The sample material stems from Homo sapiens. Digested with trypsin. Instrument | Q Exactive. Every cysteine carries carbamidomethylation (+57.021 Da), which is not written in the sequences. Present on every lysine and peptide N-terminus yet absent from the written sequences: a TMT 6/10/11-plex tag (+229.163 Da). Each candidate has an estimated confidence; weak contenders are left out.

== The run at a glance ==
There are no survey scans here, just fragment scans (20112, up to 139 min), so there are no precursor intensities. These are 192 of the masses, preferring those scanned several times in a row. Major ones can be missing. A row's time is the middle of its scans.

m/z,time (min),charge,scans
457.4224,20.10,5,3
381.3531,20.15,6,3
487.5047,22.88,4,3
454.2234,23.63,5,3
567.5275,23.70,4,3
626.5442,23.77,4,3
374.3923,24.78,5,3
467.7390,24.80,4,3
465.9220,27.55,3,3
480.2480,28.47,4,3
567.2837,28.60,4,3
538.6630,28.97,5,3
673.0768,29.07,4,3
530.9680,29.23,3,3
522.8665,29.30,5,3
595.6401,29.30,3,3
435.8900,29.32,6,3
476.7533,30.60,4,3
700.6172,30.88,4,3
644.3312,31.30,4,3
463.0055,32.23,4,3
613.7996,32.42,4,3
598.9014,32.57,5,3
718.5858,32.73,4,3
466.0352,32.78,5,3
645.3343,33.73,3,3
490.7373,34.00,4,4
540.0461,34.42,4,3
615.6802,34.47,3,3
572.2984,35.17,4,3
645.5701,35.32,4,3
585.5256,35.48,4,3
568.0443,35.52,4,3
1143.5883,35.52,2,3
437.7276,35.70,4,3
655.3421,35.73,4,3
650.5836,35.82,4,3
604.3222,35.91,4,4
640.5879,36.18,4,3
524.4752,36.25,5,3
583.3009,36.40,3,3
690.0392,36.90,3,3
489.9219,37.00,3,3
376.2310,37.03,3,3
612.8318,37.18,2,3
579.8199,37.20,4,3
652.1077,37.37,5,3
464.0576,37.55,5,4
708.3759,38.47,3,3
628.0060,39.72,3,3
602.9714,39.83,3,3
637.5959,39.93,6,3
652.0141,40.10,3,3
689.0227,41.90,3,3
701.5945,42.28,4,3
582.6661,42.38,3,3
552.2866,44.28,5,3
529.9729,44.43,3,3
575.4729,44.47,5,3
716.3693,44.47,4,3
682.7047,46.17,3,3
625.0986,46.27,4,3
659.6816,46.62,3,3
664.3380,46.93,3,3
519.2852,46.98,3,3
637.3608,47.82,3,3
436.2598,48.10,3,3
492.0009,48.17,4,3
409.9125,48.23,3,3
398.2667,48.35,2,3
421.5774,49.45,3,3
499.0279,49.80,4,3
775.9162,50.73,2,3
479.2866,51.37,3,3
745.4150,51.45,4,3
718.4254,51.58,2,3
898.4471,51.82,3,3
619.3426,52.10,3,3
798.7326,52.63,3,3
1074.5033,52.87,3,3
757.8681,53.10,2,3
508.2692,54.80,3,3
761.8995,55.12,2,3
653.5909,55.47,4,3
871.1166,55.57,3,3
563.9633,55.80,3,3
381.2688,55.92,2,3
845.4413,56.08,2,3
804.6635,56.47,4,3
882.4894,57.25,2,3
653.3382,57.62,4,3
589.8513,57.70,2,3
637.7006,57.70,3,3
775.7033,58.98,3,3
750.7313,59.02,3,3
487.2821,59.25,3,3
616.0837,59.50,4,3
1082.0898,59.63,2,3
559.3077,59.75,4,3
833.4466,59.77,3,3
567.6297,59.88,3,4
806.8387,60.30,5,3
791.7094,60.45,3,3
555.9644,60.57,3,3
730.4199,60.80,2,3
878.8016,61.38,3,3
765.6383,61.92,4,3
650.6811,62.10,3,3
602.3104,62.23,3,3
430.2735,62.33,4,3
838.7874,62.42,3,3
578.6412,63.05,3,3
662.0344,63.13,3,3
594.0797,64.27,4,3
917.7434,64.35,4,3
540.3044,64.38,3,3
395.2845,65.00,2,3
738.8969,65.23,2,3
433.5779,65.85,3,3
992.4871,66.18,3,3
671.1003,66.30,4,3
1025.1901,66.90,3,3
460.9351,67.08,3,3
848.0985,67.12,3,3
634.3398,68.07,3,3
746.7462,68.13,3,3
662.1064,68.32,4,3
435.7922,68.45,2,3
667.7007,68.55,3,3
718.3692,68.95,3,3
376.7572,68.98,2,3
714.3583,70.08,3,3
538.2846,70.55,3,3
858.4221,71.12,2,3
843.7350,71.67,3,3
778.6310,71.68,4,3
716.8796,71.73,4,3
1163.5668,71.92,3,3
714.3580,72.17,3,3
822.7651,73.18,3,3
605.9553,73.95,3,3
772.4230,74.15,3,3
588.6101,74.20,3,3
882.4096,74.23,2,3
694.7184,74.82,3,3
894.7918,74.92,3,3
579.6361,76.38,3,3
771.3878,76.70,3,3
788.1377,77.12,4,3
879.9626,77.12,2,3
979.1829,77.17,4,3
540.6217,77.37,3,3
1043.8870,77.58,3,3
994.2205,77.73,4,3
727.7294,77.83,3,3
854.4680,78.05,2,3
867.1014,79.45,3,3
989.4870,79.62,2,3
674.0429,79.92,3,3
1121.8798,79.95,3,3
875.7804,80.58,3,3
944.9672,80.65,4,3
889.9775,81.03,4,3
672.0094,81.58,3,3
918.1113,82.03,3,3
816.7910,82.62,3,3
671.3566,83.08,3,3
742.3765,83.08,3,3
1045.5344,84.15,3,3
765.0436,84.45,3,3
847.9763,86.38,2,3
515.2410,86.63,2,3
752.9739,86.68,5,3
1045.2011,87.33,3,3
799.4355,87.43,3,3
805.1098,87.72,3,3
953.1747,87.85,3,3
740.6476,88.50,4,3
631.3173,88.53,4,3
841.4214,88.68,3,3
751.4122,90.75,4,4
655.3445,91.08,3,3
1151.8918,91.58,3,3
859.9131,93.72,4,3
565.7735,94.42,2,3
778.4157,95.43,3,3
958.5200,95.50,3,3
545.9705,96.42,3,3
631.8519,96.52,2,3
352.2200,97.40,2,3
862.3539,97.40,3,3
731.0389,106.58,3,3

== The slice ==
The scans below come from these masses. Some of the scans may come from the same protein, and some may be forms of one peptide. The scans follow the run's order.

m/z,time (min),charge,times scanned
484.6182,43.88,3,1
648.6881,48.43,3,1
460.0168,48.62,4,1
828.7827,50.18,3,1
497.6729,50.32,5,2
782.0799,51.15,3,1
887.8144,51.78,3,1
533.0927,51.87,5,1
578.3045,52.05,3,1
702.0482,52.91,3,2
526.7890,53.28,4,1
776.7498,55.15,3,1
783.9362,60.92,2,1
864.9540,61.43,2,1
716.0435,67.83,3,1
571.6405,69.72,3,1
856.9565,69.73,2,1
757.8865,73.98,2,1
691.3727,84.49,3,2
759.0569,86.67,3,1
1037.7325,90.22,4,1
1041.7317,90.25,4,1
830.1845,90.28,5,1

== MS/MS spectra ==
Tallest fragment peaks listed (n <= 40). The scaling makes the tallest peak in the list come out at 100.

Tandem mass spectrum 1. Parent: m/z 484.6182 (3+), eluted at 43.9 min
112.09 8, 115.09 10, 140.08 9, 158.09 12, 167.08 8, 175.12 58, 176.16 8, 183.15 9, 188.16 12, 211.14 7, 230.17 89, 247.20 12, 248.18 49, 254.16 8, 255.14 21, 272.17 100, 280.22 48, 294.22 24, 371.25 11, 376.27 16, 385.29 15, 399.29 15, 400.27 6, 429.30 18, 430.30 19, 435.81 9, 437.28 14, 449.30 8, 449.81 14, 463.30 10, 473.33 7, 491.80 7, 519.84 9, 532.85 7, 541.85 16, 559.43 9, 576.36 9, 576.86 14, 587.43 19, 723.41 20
What each peak is: 175.12 y1 +R, 272.17 y2 +P, 587.43 b1 +K, 294.22 b1(2+), 399.29 b3(2+) +PL, 449.81 b4(2+) +T, 158.09 y1-NH3, 254.16 y2-H2O, 255.14 y2-NH3, 541.85 b6-H3PO4(2+), 559.43 a1, 112.09 immonium R-NH3, 230.17 tag ion
Putative peptide: KPLTTT(ph)PR (prob. 95%)
From: Ribosomal RNA processing protein 1 homolog B (RRP1B, Q14684)

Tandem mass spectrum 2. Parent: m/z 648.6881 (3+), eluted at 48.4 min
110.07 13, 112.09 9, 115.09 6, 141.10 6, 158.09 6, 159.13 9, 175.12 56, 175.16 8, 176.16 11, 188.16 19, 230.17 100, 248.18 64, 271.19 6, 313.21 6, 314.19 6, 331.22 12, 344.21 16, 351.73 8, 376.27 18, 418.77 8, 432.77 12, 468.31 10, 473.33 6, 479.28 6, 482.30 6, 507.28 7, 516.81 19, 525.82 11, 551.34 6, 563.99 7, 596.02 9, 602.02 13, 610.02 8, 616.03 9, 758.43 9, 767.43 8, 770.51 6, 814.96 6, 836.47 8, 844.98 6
What each peak is: 175.12 y1 +R, 331.22 y2 +R, 344.21 b1 +N, 507.28 b2 +Y, 432.77 b3(2+) +K, 482.30 b4(2+) +V, 158.09 y1-NH3, 313.21 y2-H2O, 314.19 y2-NH3, 516.81 b5-H3PO4(2+), 758.43 b10-H3PO4(2+), 479.28 a2, 616.03 precursor-H3PO4(3+), 112.09 immonium R-NH3, 230.17 tag ion
Putative peptide: NYKVS(ph)PLASDRR (prob. 65%) or NYKVSPLAS(ph)DRR (prob. 35%)
From: RelA-associated inhibitor (PPP1R13L, Q8WUF5)

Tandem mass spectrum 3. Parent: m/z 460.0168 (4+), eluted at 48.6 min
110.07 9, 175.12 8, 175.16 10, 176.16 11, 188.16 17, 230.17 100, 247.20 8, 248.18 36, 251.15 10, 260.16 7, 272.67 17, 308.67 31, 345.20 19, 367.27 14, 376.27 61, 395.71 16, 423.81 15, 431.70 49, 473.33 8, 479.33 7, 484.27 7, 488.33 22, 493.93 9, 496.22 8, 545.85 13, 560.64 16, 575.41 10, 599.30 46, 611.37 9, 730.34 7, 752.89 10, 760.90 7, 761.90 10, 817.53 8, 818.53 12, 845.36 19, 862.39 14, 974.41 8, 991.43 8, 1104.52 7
What each peak is: 376.27 y1 +K, 367.27 y2(2+) +K, 423.81 y3(2+) +L, 488.33 y4(2+) +E, 545.85 y5(2+) +D, 611.37 y6(2+) +M, 345.20 b1 +D, 251.15 b2(2+) +R, 308.67 b3(2+) +D, 862.39 b5 +MD, 431.70 b5(2+), 991.43 b6 +E, 496.22 b6(2+), 1104.52 b7 +L, 479.33 y4-H2O(2+), 484.27 b2-NH3, 599.30 b3-NH3, 730.34 b4-NH3, 845.36 b5-NH3, 974.41 b6-NH3, 230.17 tag ion
Putative peptide: DRDMDELKK (prob. 99%)
From: Sodium/potassium-transporting ATPase subunit alpha-1 (ATP1A1, P05023)

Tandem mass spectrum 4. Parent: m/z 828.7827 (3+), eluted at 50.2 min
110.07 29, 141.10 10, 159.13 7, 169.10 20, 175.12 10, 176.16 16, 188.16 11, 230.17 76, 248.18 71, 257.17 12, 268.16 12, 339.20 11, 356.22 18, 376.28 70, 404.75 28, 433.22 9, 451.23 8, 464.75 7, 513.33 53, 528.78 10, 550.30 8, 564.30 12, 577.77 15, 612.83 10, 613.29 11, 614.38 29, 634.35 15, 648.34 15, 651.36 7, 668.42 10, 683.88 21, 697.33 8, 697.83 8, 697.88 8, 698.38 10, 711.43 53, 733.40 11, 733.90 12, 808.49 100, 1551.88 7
What each peak is: 376.28 y1 +K, 513.33 y2 +H, 257.17 y2(2+), 614.38 y3 +T, 711.43 y4 +P, 356.22 y4(2+), 808.49 y5 +P, 404.75 y5(2+), 577.77 b7(2+), 613.29 b8(2+) +A, 697.33 b10(2+) +PA, 668.42 b4-H3PO4, 464.75 b6-H3PO4(2+), 528.78 b7-H3PO4(2+), 564.30 b8-H3PO4(2+), 612.83 b9-H3PO4(2+), 648.34 b10-H3PO4(2+), 697.88 b11-H3PO4(2+), 733.40 b12-H3PO4(2+), 141.10 internal-AP-CO, 169.10 internal-AP, 268.16 internal-PAV, 339.20 internal-APAV, 433.22 internal-PPTH, 110.07 immonium H, 230.17 tag ion, 697.83 b10(2+)+i, 698.38 b11-H3PO4(2+)+i, 733.90 b12-H3PO4(2+)+i
Putative peptide: RRGS(ph)MEQAPAVALPPTHK (prob. 99%)
From: RelA-associated inhibitor (PPP1R13L, Q8WUF5)

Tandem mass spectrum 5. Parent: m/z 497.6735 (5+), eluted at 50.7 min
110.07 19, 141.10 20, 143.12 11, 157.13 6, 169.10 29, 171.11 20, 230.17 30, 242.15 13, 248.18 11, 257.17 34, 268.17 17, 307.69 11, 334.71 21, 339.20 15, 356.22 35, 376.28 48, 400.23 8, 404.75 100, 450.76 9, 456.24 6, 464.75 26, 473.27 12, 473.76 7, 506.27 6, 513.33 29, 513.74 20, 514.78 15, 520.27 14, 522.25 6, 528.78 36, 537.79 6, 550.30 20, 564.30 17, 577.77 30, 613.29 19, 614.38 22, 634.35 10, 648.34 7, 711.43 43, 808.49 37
Same neutral mass as scan 4, in a different charge state. The peaks in common include that scan's y1, y2, y2(2+), y3, y4, y4(2+), y5 and y5(2+).
What each peak is: 376.28 y1 +K, 513.33 y2 +H, 257.17 y2(2+), 614.38 y3 +T, 307.69 y3(2+), 711.43 y4 +P, 356.22 y4(2+), 808.49 y5 +P, 404.75 y5(2+), 513.74 b6(2+), 577.77 b7(2+) +Q, 613.29 b8(2+) +A, 334.71 b4-H3PO4(2+), 400.23 b5-H3PO4(2+), 464.75 b6-H3PO4(2+), 528.78 b7-H3PO4(2+), 564.30 b8-H3PO4(2+), 648.34 b10-H3PO4(2+), 141.10 internal-AP-CO, 143.12 internal-AV-CO, 169.10 internal-AP, 171.11 internal-AV, 242.15 internal-AVA, 268.17 internal-PAV, 339.20 internal-APAV, 110.07 immonium H, 230.17 tag ion
Putative peptide: RRGS(ph)MEQAPAVALPPTHK (prob. 99%)
From: RelA-associated inhibitor (PPP1R13L, Q8WUF5)

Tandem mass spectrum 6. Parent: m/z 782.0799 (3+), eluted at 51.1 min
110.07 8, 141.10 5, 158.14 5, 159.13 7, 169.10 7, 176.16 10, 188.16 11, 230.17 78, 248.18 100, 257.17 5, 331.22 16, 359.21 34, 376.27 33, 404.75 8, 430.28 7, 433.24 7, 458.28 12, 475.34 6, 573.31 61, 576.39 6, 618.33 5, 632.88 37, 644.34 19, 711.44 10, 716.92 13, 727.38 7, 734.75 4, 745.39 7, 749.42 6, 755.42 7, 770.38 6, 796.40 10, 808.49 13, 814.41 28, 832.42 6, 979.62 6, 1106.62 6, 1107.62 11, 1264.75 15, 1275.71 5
Compared with scan 4, this peptide measures about 140.11 Da lighter. The peaks in common include scan 4's y1, y2(2+), y4, y5 and y5(2+).
What each peak is: 376.27 y1 +K, 257.17 y2(2+) +H, 711.44 y4 +PT, 808.49 y5 +P, 404.75 y5(2+), 749.42 precursor-H3PO4(3+), 110.07 immonium H, 230.17 tag ion
Putative peptide: RGS(ph)M(ox)EQAPAVALPPTHK (prob. 90%)
From: RelA-associated inhibitor (PPP1R13L, Q8WUF5)

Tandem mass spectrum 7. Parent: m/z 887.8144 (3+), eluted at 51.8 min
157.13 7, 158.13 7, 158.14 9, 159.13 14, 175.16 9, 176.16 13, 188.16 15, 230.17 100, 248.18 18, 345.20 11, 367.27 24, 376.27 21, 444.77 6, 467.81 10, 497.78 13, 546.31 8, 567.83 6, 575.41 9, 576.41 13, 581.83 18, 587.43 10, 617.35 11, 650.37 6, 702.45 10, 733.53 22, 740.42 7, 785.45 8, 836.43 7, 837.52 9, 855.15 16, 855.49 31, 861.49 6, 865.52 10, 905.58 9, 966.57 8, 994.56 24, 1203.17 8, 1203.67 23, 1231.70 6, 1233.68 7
What each peak is: 376.27 y1 +K, 733.53 y2 +K, 367.27 y2(2+), 905.58 y4 +GD, 345.20 b1 +D, 702.45 b2 +K, 865.52 b3 +Y, 994.56 b4 +E, 497.78 b4(2+), 546.31 b5(2+) +P, 581.83 b6(2+) +A, 1233.68 b7 +A, 617.35 b7(2+), 1231.70 y7-H3PO4, 785.45 y11-H3PO4(2+), 837.52 a3, 966.57 a4, 855.15 precursor-H3PO4(3+), 650.37 internal-KYE, 230.17 tag ion, 855.49 precursor-H3PO4(3+)+i
Putative peptide: DKYEPAAVS(ph)EQGDKK (prob. 99%)
From: Sodium/potassium-transporting ATPase subunit alpha-1 (ATP1A1, P05023)

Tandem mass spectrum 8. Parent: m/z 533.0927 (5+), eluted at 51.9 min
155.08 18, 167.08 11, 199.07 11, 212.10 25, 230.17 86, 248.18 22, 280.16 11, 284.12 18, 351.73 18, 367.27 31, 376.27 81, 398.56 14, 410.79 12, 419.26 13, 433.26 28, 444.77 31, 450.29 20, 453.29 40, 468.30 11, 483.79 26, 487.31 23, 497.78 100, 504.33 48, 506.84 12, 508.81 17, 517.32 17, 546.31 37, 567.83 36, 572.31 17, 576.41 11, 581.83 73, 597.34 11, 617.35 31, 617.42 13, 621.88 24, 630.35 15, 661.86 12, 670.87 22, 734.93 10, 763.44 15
The same neutral mass as scan 7, in a different charge state and at about the same time. Recurring here: scan 7's b4(2+), b5(2+), b6(2+), b7(2+), y1 and y2(2+).
What each peak is: 376.27 y1 +K, 367.27 y2(2+) +K, 453.29 y4(2+) +GD, 517.32 y5(2+) +Q, 351.73 b2(2+) +DK, 433.26 b3(2+) +Y, 497.78 b4(2+) +E, 546.31 b5(2+) +P, 581.83 b6(2+) +A, 617.35 b7(2+) +A, 508.81 y5-NH3(2+), 230.17 tag ion
Putative peptide: DKYEPAAVS(ph)EQGDKK (prob. 99%)
From: Sodium/potassium-transporting ATPase subunit alpha-1 (ATP1A1, P05023)

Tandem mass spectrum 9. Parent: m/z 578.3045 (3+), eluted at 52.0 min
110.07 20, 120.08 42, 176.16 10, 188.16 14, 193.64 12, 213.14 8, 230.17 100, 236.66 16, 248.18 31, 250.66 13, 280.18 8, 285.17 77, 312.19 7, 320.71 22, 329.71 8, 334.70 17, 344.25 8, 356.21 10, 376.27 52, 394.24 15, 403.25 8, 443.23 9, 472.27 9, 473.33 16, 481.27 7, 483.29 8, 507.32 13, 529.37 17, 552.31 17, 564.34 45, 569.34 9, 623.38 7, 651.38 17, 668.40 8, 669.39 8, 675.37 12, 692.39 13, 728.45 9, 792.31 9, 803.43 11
What each peak is: 376.27 y1 +K, 507.32 y2 +M, 564.34 y3 +G, 692.39 y4 +Q, 193.64 b1(2+) +R, 250.66 b2(2+) +N, 675.37 y4-NH3, 803.43 y5-NH3, 483.29 b2-NH3, 569.34 b3-H3PO4, 285.17 b3-H3PO4(2+), 668.40 b4-H3PO4, 334.70 b4-H3PO4(2+), 472.27 b6-H3PO4(2+), 120.08 immonium F, 230.17 tag ion
Putative peptide: RNS(ph)VFQQGMK (prob. 99%)
From: Sodium/potassium-transporting ATPase subunit alpha-1 (ATP1A1, P05023) (or a close relative)

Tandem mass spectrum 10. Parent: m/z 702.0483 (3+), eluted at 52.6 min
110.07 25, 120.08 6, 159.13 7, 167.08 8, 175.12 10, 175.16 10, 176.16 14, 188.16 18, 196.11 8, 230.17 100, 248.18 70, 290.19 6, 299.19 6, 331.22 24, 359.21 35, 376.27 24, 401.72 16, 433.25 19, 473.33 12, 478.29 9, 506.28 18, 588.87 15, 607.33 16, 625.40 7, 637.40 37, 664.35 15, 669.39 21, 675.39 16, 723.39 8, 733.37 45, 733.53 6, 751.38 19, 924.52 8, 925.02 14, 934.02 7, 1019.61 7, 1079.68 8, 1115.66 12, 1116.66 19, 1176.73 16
What each peak is: 376.27 y1 +K, 733.53 y2 +K, 1079.68 y6, 1176.73 y7 +P, 588.87 y7(2+), 637.40 y8(2+) +P, 359.21 b1 +E, 506.28 b2 +F, 607.33 b3 +T, 664.35 b4 +G, 733.37 b5-H3PO4, 331.22 a1, 478.29 a2, 669.39 precursor-H3PO4(3+), 120.08 immonium F, 230.17 tag ion
Putative peptide: EFTGS(ph)PPSSATKK (prob. 99%)
From: TBC1 domain family member 5 (TBC1D5, Q92609)

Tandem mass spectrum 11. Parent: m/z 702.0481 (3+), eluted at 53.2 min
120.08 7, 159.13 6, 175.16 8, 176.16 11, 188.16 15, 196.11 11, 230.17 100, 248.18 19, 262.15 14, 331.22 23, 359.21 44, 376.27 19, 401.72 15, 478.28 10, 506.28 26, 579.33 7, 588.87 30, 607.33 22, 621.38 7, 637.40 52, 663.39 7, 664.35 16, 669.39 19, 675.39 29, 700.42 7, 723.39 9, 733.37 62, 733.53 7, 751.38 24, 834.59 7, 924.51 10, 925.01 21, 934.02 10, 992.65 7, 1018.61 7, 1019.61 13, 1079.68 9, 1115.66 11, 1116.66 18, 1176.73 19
Same precursor as scan 10. Recurring here: scan 10's b3, b4, y1, y2, y6, y7, y7(2+) and y8(2+).
What each peak is: 376.27 y1 +K, 733.53 y2 +K, 834.59 y3 +T, 992.65 y5 +SA, 1079.68 y6 +S, 1176.73 y7 +P, 588.87 y7(2+), 637.40 y8(2+) +P, 359.21 b1 +E, 506.28 b2 +F, 607.33 b3 +T, 664.35 b4 +G, 700.42 y10-H3PO4(2+), 733.37 b5-H3PO4, 331.22 a1, 478.28 a2, 579.33 a3, 669.39 precursor-H3PO4(3+), 120.08 immonium F, 230.17 tag ion
Putative peptide: EFTGS(ph)PPSSATKK (prob. 99%)
From: TBC1 domain family member 5 (TBC1D5, Q92609)

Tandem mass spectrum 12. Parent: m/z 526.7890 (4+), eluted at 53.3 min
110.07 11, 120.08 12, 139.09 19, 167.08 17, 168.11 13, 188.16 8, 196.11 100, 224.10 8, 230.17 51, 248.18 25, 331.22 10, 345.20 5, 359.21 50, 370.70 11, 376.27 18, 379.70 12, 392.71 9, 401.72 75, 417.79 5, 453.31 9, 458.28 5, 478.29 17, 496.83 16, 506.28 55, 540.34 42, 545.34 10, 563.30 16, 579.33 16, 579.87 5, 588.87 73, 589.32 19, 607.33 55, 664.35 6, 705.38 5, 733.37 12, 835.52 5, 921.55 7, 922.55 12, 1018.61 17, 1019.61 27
Same neutral mass as scan 10, at another charge. Recurring here: that scan's b1, b2, b3, b4, y1 and y7(2+).
What each peak is: 376.27 y1 +K, 417.79 y3(2+) +TK, 453.31 y4(2+) +A, 496.83 y5(2+) +S, 540.34 y6(2+) +S, 588.87 y7(2+) +P, 359.21 b1 +E, 506.28 b2 +F, 607.33 b3 +T, 664.35 b4 +G, 579.87 y7-H2O(2+), 589.32 b3-H2O, 733.37 b5-H3PO4, 331.22 a1, 478.29 a2, 579.33 a3, 120.08 immonium F, 230.17 tag ion
Putative peptide: EFTGS(ph)PPSSATKK (prob. 98%)
From: TBC1 domain family member 5 (TBC1D5, Q92609)

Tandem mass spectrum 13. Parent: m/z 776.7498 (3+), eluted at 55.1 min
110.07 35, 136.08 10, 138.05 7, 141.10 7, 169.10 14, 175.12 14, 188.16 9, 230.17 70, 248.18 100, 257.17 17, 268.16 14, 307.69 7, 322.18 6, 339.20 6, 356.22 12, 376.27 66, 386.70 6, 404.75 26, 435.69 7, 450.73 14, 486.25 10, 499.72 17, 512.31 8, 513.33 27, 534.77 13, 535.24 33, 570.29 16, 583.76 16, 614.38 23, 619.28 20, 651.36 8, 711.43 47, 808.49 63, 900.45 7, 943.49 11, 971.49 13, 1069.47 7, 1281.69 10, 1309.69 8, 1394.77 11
Relative to scan 6, the neutral mass is about 15.99 Da lighter. The peaks in common include scan 6's y1, y2(2+), y4, y5 and y5(2+).
What each peak is: 376.27 y1 +K, 513.33 y2 +H, 257.17 y2(2+), 614.38 y3 +T, 307.69 y3(2+), 711.43 y4 +P, 356.22 y4(2+), 808.49 y5 +P, 404.75 y5(2+), 435.69 b5(2+), 499.72 b6(2+) +Q, 1069.47 b7 +A, 535.24 b7(2+), 583.76 b8(2+) +P, 619.28 b9(2+) +A, 512.31 b3-H3PO4, 322.18 b4-H3PO4(2+), 386.70 b5-H3PO4(2+), 900.45 b6-H3PO4, 450.73 b6-H3PO4(2+), 971.49 b7-H3PO4, 486.25 b7-H3PO4(2+), 534.77 b8-H3PO4(2+), 570.29 b9-H3PO4(2+), 1309.69 b11-H3PO4, 141.10 internal-AP-CO, 169.10 internal-AP, 268.16 internal-PAV, 339.20 internal-APAV, 110.07 immonium H, 230.17 tag ion
Putative peptide: RGS(ph)MEQAPAVALPPTHK (prob. 99%)
From: RelA-associated inhibitor (PPP1R13L, Q8WUF5)

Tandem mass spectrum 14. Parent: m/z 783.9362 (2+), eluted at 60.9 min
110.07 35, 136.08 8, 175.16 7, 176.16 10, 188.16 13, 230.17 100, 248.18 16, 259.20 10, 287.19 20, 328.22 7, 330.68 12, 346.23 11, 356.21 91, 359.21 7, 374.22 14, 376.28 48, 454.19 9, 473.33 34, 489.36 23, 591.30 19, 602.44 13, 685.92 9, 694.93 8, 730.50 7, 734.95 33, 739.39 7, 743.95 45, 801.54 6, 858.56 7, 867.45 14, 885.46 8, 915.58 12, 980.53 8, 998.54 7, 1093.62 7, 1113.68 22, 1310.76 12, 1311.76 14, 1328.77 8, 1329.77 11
What each peak is: 376.28 y1 +K, 489.36 y2 +L, 602.44 y3 +L, 730.50 y4 +Q, 801.54 y5 +A, 858.56 y6 +G, 915.58 y7 +G, 1113.68 y9 +PT, 287.19 b1 +G, 454.19 b2 +S(ph), 356.21 b2-H3PO4, 739.39 b7-H3PO4, 867.45 b8-H3PO4, 980.53 b9-H3PO4, 1093.62 b10-H3PO4, 259.20 a1, 734.95 precursor-H3PO4(2+), 230.17 tag ion
Putative peptide: GS(ph)PTGGAQLLK (prob. 99%)
From: Ribosomal RNA processing protein 1 homolog B (RRP1B, Q14684)

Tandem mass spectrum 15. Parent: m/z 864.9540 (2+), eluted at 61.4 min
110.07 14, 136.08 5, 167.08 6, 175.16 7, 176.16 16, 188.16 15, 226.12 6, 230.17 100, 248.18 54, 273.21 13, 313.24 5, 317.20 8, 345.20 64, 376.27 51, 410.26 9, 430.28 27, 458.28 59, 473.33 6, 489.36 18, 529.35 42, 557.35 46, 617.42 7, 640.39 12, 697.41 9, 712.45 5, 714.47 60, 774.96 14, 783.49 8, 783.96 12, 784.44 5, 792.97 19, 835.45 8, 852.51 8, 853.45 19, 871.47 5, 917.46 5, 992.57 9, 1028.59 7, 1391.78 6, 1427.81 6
What each peak is: 376.27 y1 +K, 489.36 y2 +L, 617.42 y3 +Q, 714.47 y4 +P, 345.20 b1 +D, 458.28 b2 +L, 557.35 b3 +V, 783.49 y5-H3PO4, 640.39 b4-CH4SO, 697.41 b5-CH4SO, 784.44 b6-CH4SO, 917.46 b7-H3PO4, 317.20 a1, 430.28 a2, 529.35 a3, 226.12 internal-PQ, 230.17 tag ion
Putative peptide: DLVM(ox)GSS(ph)PQLK (prob. 90%) or DLVM(ox)GS(ph)SPQLK (prob. 10%)
From: Ankyrin repeat domain-containing protein SOWAHC (SOWAHC, Q53LP3)

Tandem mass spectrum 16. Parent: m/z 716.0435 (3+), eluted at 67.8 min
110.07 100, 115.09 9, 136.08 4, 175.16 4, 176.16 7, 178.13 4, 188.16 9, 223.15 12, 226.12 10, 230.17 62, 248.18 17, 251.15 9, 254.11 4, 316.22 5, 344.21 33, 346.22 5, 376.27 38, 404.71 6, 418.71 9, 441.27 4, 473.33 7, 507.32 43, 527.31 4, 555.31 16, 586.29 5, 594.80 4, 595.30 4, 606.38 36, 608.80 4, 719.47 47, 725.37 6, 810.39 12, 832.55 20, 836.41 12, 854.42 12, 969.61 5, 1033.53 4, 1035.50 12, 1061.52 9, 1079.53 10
What each peak is: 376.27 y1 +K, 507.32 y2 +M, 606.38 y3 +V, 719.47 y4 +L, 832.55 y5 +L, 969.61 y6 +H, 344.21 b1 +N, 441.27 b2 +P, 555.31 b3 +N, 725.37 b5-H3PO4, 854.42 b6-H3PO4, 1079.53 b8-H3PO4, 608.80 b9-H3PO4(2+), 316.22 a1, 527.31 a3, 223.15 internal-HL-CO, 226.12 internal-PQ, 251.15 internal-HL, 110.07 immonium H, 230.17 tag ion
Putative peptide: NPNTS(ph)EPQHLLVMK (prob. 55%) or NPNT(ph)SEPQHLLVMK (prob. 40%)
From: Sodium/potassium-transporting ATPase subunit alpha-1 (ATP1A1, P05023)

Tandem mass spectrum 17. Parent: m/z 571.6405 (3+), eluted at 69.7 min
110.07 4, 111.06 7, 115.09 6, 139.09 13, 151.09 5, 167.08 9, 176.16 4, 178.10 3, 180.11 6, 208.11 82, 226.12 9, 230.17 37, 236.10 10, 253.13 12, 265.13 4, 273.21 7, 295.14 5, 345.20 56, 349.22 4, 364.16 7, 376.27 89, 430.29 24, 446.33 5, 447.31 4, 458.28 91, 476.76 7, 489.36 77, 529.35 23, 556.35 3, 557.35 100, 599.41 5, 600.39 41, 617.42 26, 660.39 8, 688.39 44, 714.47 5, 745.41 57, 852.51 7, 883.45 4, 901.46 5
Compared with scan 15, the neutral mass is about 15.99 Da lighter. Shared peaks include that scan's b1, b2, b3, y1, y2, y3 and y4.
What each peak is: 376.27 y1 +K, 489.36 y2 +L, 617.42 y3 +Q, 714.47 y4 +P, 345.20 b1 +D, 458.28 b2 +L, 557.35 b3 +V, 688.39 b4 +M, 745.41 b5 +G, 599.41 y3-H2O, 600.39 y3-NH3, 349.22 y4-NH3(2+), 901.46 b7-H3PO4, 430.29 a2, 529.35 a3, 660.39 a4, 226.12 internal-PQ, 230.17 tag ion
Putative peptide: DLVMGSS(ph)PQLK (prob. 75%) or DLVMGS(ph)SPQLK (prob. 25%)
From: Ankyrin repeat domain-containing protein SOWAHC (SOWAHC, Q53LP3)

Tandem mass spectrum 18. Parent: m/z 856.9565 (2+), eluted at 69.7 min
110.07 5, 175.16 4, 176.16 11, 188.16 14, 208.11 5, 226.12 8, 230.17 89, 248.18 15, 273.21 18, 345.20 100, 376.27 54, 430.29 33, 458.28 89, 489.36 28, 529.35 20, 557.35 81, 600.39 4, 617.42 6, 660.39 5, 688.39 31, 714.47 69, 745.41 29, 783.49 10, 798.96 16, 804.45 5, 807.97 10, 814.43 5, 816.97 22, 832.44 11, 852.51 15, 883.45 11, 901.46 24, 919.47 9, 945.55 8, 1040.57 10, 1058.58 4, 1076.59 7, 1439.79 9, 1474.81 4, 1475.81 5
Compared with scan 15, the neutral mass is about 15.99 Da lighter. Recurring here: scan 15's b1, b2, b3, y1, y2, y3 and y4.
What each peak is: 376.27 y1 +K, 489.36 y2 +L, 617.42 y3 +Q, 714.47 y4 +P, 345.20 b1 +D, 458.28 b2 +L, 557.35 b3 +V, 688.39 b4 +M, 745.41 b5 +G, 832.44 b6 +S, 600.39 y3-NH3, 783.49 y5-H3PO4, 1058.58 y8-H3PO4, 814.43 b6-H2O, 901.46 b7-H3PO4, 430.29 a2, 529.35 a3, 660.39 a4, 804.45 a6, 807.97 precursor-H3PO4(2+), 226.12 internal-PQ, 230.17 tag ion
Putative peptide: DLVMGSS(ph)PQLK (prob. 98%)
From: Ankyrin repeat domain-containing protein SOWAHC (SOWAHC, Q53LP3)

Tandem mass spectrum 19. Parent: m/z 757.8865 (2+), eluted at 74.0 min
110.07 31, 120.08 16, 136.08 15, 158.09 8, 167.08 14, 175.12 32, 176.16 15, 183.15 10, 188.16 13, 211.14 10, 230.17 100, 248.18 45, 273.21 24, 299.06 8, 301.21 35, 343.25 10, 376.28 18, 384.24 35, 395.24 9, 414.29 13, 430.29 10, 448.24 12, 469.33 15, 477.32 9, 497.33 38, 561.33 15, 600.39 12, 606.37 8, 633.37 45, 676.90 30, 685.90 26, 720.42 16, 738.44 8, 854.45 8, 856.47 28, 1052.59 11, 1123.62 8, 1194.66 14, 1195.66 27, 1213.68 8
What each peak is: 175.12 y1 +R, 633.37 y5, 301.21 b1 +A, 448.24 b2 +M(ox), 561.33 b3 +L, 158.09 y1-NH3, 856.47 y8-H3PO4, 384.24 b2-CH4SO, 497.33 b3-CH4SO, 273.21 a1, 120.08 immonium F, 230.17 tag ion
Putative peptide: AM(ox)LPGS(ph)PLFTR (prob. 99%)
From: RelA-associated inhibitor (PPP1R13L, Q8WUF5)

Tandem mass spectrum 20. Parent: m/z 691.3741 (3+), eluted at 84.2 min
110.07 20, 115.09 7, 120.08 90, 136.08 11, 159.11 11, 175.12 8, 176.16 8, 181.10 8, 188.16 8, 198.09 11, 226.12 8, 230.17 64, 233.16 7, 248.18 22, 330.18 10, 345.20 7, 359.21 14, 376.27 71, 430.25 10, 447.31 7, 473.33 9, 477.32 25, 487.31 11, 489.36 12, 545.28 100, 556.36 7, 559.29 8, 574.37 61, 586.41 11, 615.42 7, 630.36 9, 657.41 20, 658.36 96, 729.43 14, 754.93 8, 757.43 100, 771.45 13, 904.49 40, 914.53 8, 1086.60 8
What each peak is: 376.27 y1 +K, 477.32 y2 +T, 574.37 y3 +P, 359.21 b1 +E, 430.25 b2 +A, 545.28 b3 +D, 658.36 b4 +L, 757.43 b5 +V, 904.49 b6 +F, 556.36 y3-H2O, 657.41 y4-H3PO4, 771.45 y5-H3PO4, 1086.60 b8-H2O, 630.36 a4, 729.43 a5, 120.08 immonium F, 230.17 tag ion
Putative peptide: EADLVFISVNT(ph)PTK (prob. 98%)
From: UDP-glucose 6-dehydrogenase (UGDH, O60701)

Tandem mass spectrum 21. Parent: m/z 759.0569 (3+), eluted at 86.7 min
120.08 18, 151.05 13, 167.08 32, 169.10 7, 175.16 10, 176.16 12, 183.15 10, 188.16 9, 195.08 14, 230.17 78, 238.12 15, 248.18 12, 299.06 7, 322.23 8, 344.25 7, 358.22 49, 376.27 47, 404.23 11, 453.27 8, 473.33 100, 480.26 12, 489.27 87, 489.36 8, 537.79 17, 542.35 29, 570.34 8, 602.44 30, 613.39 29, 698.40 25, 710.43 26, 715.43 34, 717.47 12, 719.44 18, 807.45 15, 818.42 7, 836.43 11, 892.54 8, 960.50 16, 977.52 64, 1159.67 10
What each peak is: 376.27 y1 +K, 473.33 y2 +P, 715.43 b4, 358.22 b4(2+), 977.52 b6 +FD, 489.27 b6(2+), 537.79 b7(2+) +P, 818.42 b12(2+), 542.35 y3-H3PO4, 613.39 y4-H3PO4, 710.43 y5-H3PO4, 698.40 b4-NH3, 960.50 b6-NH3, 480.26 b6-H2O(2+), 169.10 internal-PA, 120.08 immonium F, 230.17 tag ion
Putative peptide: RTLDFDPLLS(ph)PAS(ph)PK (prob. 99%)
From: Akirin-2 (AKIRIN2, Q53H80)

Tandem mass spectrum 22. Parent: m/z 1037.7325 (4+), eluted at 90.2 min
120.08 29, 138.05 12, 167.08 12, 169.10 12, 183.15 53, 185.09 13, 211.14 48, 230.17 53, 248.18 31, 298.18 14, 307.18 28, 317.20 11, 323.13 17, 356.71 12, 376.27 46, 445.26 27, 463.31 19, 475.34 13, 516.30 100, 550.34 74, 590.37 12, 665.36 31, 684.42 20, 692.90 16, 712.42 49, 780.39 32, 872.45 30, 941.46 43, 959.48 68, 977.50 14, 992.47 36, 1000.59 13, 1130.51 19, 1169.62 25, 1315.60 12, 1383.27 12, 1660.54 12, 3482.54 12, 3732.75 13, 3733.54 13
What each peak is: 376.27 y1 +K, 463.31 y2 +S, 550.34 y3 +S, 665.36 y4 +D, 780.39 y5 +D, 992.47 y7 +PD, 317.20 b1 +S, 445.26 b2 +Q, 516.30 b3 +A, 712.42 b5 +PV, 872.45 b6 +C, 959.48 b7 +S, 1169.62 b9 +PL, 3482.54 b32, 941.46 b7-H2O, 684.42 a5, 167.08 internal-SP-H2O, 169.10 internal-AP, 183.15 internal-PL-CO, 185.09 internal-SP, 211.14 internal-PL, 298.18 internal-SPL, 120.08 immonium F, 230.17 tag ion
Putative peptide: SQAPVCSPLVFSDPLMGPASASSSNPSSS(ph)PDDDSSK with an M+1 precursor (prob. 35%) or SQAPVCSPLVFSDPLMGPASASSSNPSS(ph)SPDDDSSK with an M+1 precursor (prob. 10%) or SQAPVCSPLVFSDPLMGPASASSSNPS(ph)SSPDDDSSK with an M+1 precursor (prob. 10%) or SQAPVCSPLVFS(ph)DPLMGPASASSSNPSSSPDDDSSK with an M+1 precursor (prob. 5%) or another sequence or form (prob. 40%)
From: TBC1 domain family member 5 (TBC1D5, Q92609), if the peptide is right

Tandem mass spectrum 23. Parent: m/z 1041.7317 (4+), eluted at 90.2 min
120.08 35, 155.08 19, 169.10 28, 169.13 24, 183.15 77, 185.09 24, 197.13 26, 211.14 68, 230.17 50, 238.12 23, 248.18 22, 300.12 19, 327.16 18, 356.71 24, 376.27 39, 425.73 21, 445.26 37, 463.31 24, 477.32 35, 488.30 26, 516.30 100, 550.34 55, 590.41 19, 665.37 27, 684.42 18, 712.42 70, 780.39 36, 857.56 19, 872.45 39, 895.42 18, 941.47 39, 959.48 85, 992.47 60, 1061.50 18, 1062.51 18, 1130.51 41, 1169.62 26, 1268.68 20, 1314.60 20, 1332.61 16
What each peak is: 376.27 y1 +K, 463.31 y2 +S, 550.34 y3 +S, 665.37 y4 +D, 780.39 y5 +D, 895.42 y6 +D, 992.47 y7 +P, 445.26 b2 +SQ, 516.30 b3 +A, 712.42 b5 +PV, 872.45 b6 +C, 959.48 b7 +S, 1169.62 b9 +PL, 1268.68 b10 +V, 1061.50 y8-H3PO4, 1332.61 y11-H3PO4, 941.47 b7-H2O, 488.30 a3, 684.42 a5, 155.08 internal-GP, 169.10 internal-AP, 169.13 internal-PV-CO, 183.15 internal-PL-CO, 185.09 internal-SP, 197.13 internal-PV, 211.14 internal-PL, 300.12 internal-SDP, 327.16 internal-PASA, 120.08 immonium F, 230.17 tag ion
Putative peptide: SQAPVCSPLVFSDPLM(ox)GPASASSSNPSSS(ph)PDDDSSK with an M+1 precursor (prob. 75%) or SQAPVCSPLVFSDPLM(ox)GPASASSSNPS(ph)SSPDDDSSK with an M+1 precursor (prob. 5%) or SQAPVCSPLVFSDPLM(ox)GPASASSSNPSS(ph)SPDDDSSK with an M+1 precursor (prob. 5%) or another sequence or form (prob. 15%)
From: TBC1 domain family member 5 (TBC1D5, Q92609)

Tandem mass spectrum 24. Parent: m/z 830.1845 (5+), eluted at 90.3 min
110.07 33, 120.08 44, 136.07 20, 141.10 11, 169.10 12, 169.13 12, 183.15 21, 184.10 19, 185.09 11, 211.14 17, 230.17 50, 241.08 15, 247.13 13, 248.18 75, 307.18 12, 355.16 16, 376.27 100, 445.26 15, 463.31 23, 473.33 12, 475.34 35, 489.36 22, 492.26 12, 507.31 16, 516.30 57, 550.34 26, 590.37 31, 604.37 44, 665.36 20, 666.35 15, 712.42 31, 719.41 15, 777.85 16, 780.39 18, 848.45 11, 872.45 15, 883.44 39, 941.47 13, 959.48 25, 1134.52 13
What each peak is: 376.27 y1 +K, 463.31 y2 +S, 550.34 y3 +S, 665.36 y4 +D, 780.39 y5 +D, 445.26 b2 +SQ, 516.30 b3 +A, 712.42 b5 +PV, 872.45 b6 +C, 959.48 b7 +S, 941.47 b7-H2O, 120.08 immonium F, 230.17 tag ion
Putative peptide: SQAPVCSPLVFSDPLMGPASASSSNPSSS(ph)PDDDSSK (prob. 45%) or SQAPVCSPLVFSDPLMGPASASSSNPSS(ph)SPDDDSSK (prob. 10%) or SQAPVCSPLVFSDPLMGPASASSSNPS(ph)SSPDDDSSK (prob. 5%) or SQAPVCSPLVFS(ph)DPLMGPASASSSNPSSSPDDDSSK (prob. 5%) or another sequence or form (prob. 35%)
From: TBC1 domain family member 5 (TBC1D5, Q92609), if the peptide is right

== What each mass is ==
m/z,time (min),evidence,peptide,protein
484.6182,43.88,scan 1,KPLTTT(ph)PR,RRP1B
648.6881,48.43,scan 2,NYKVS(ph)PLASDRR (site uncertain),PPP1R13L
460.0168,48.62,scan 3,DRDMDELKK,ATP1A1
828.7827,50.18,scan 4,RRGS(ph)MEQAPAVALPPTHK,PPP1R13L
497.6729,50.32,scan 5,RRGS(ph)MEQAPAVALPPTHK,PPP1R13L
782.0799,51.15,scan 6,RGS(ph)M(ox)EQAPAVALPPTHK,PPP1R13L
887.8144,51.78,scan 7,DKYEPAAVS(ph)EQGDKK,ATP1A1
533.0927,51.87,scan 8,DKYEPAAVS(ph)EQGDKK,ATP1A1
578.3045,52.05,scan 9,RNS(ph)VFQQGMK,ATP1A1 (or a close relative)
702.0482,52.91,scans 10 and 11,EFTGS(ph)PPSSATKK,TBC1D5
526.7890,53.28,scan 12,EFTGS(ph)PPSSATKK,TBC1D5
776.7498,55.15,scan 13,RGS(ph)MEQAPAVALPPTHK,PPP1R13L
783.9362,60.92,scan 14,GS(ph)PTGGAQLLK,RRP1B
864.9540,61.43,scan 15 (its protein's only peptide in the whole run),DLVM(ox)GSS(ph)PQLK (site uncertain),SOWAHC (rests on one peptide)
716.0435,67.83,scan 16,NPNTS(ph)EPQHLLVMK (site uncertain),ATP1A1
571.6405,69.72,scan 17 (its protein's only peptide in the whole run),DLVMGSS(ph)PQLK (site uncertain),SOWAHC (rests on one peptide)
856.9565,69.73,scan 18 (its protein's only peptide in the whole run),DLVMGSS(ph)PQLK,SOWAHC (rests on one peptide)
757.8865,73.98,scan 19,AM(ox)LPGS(ph)PLFTR,PPP1R13L
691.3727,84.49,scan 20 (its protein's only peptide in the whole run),EADLVFISVNT(ph)PTK,UGDH (rests on one peptide)
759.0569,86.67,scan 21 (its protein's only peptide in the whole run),RTLDFDPLLS(ph)PAS(ph)PK,AKIRIN2 (rests on one peptide)
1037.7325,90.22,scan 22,SQAPVCSPLVFSDPLMGPASASSSNPSSS(ph)PDDDSSK with an M+1 precursor (only a guess),"TBC1D5, if the peptide is right"
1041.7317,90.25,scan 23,SQAPVCSPLVFSDPLM(ox)GPASASSSNPSSS(ph)PDDDSSK with an M+1 precursor (site uncertain),TBC1D5
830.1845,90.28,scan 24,SQAPVCSPLVFSDPLMGPASASSSNPSSS(ph)PDDDSSK (only a guess),"TBC1D5, if the peptide is right"

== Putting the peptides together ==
- Scans 1 and 14: 2 peptides of Ribosomal RNA processing protein 1 homolog B (RRP1B, Q14684). These scans cover residues 512-522 and 742-749 of its 758 residues.
- Scans 2, 4, 5, 6, 13 and 19: 4 peptides of RelA-associated inhibitor (PPP1R13L, Q8WUF5). These scans cover residues 312-323, 390-400 and 523-540 of its 828 residues.
- Scans 3, 7, 8, 9 and 16: 4 peptides of Sodium/potassium-transporting ATPase subunit alpha-1 (ATP1A1, P05023). These scans cover residues 8-22, 29-37, 495-508 and 941-950 of its 1023 residues. 1 of the peptides could also come from a close relative.
- Scans 10, 11, 12 and 23: 2 peptides of TBC1 domain family member 5 (TBC1D5, Q92609). These scans cover residues 550-562 and 748-783 of its 795 residues. Scans 22 and 24 may belong here too.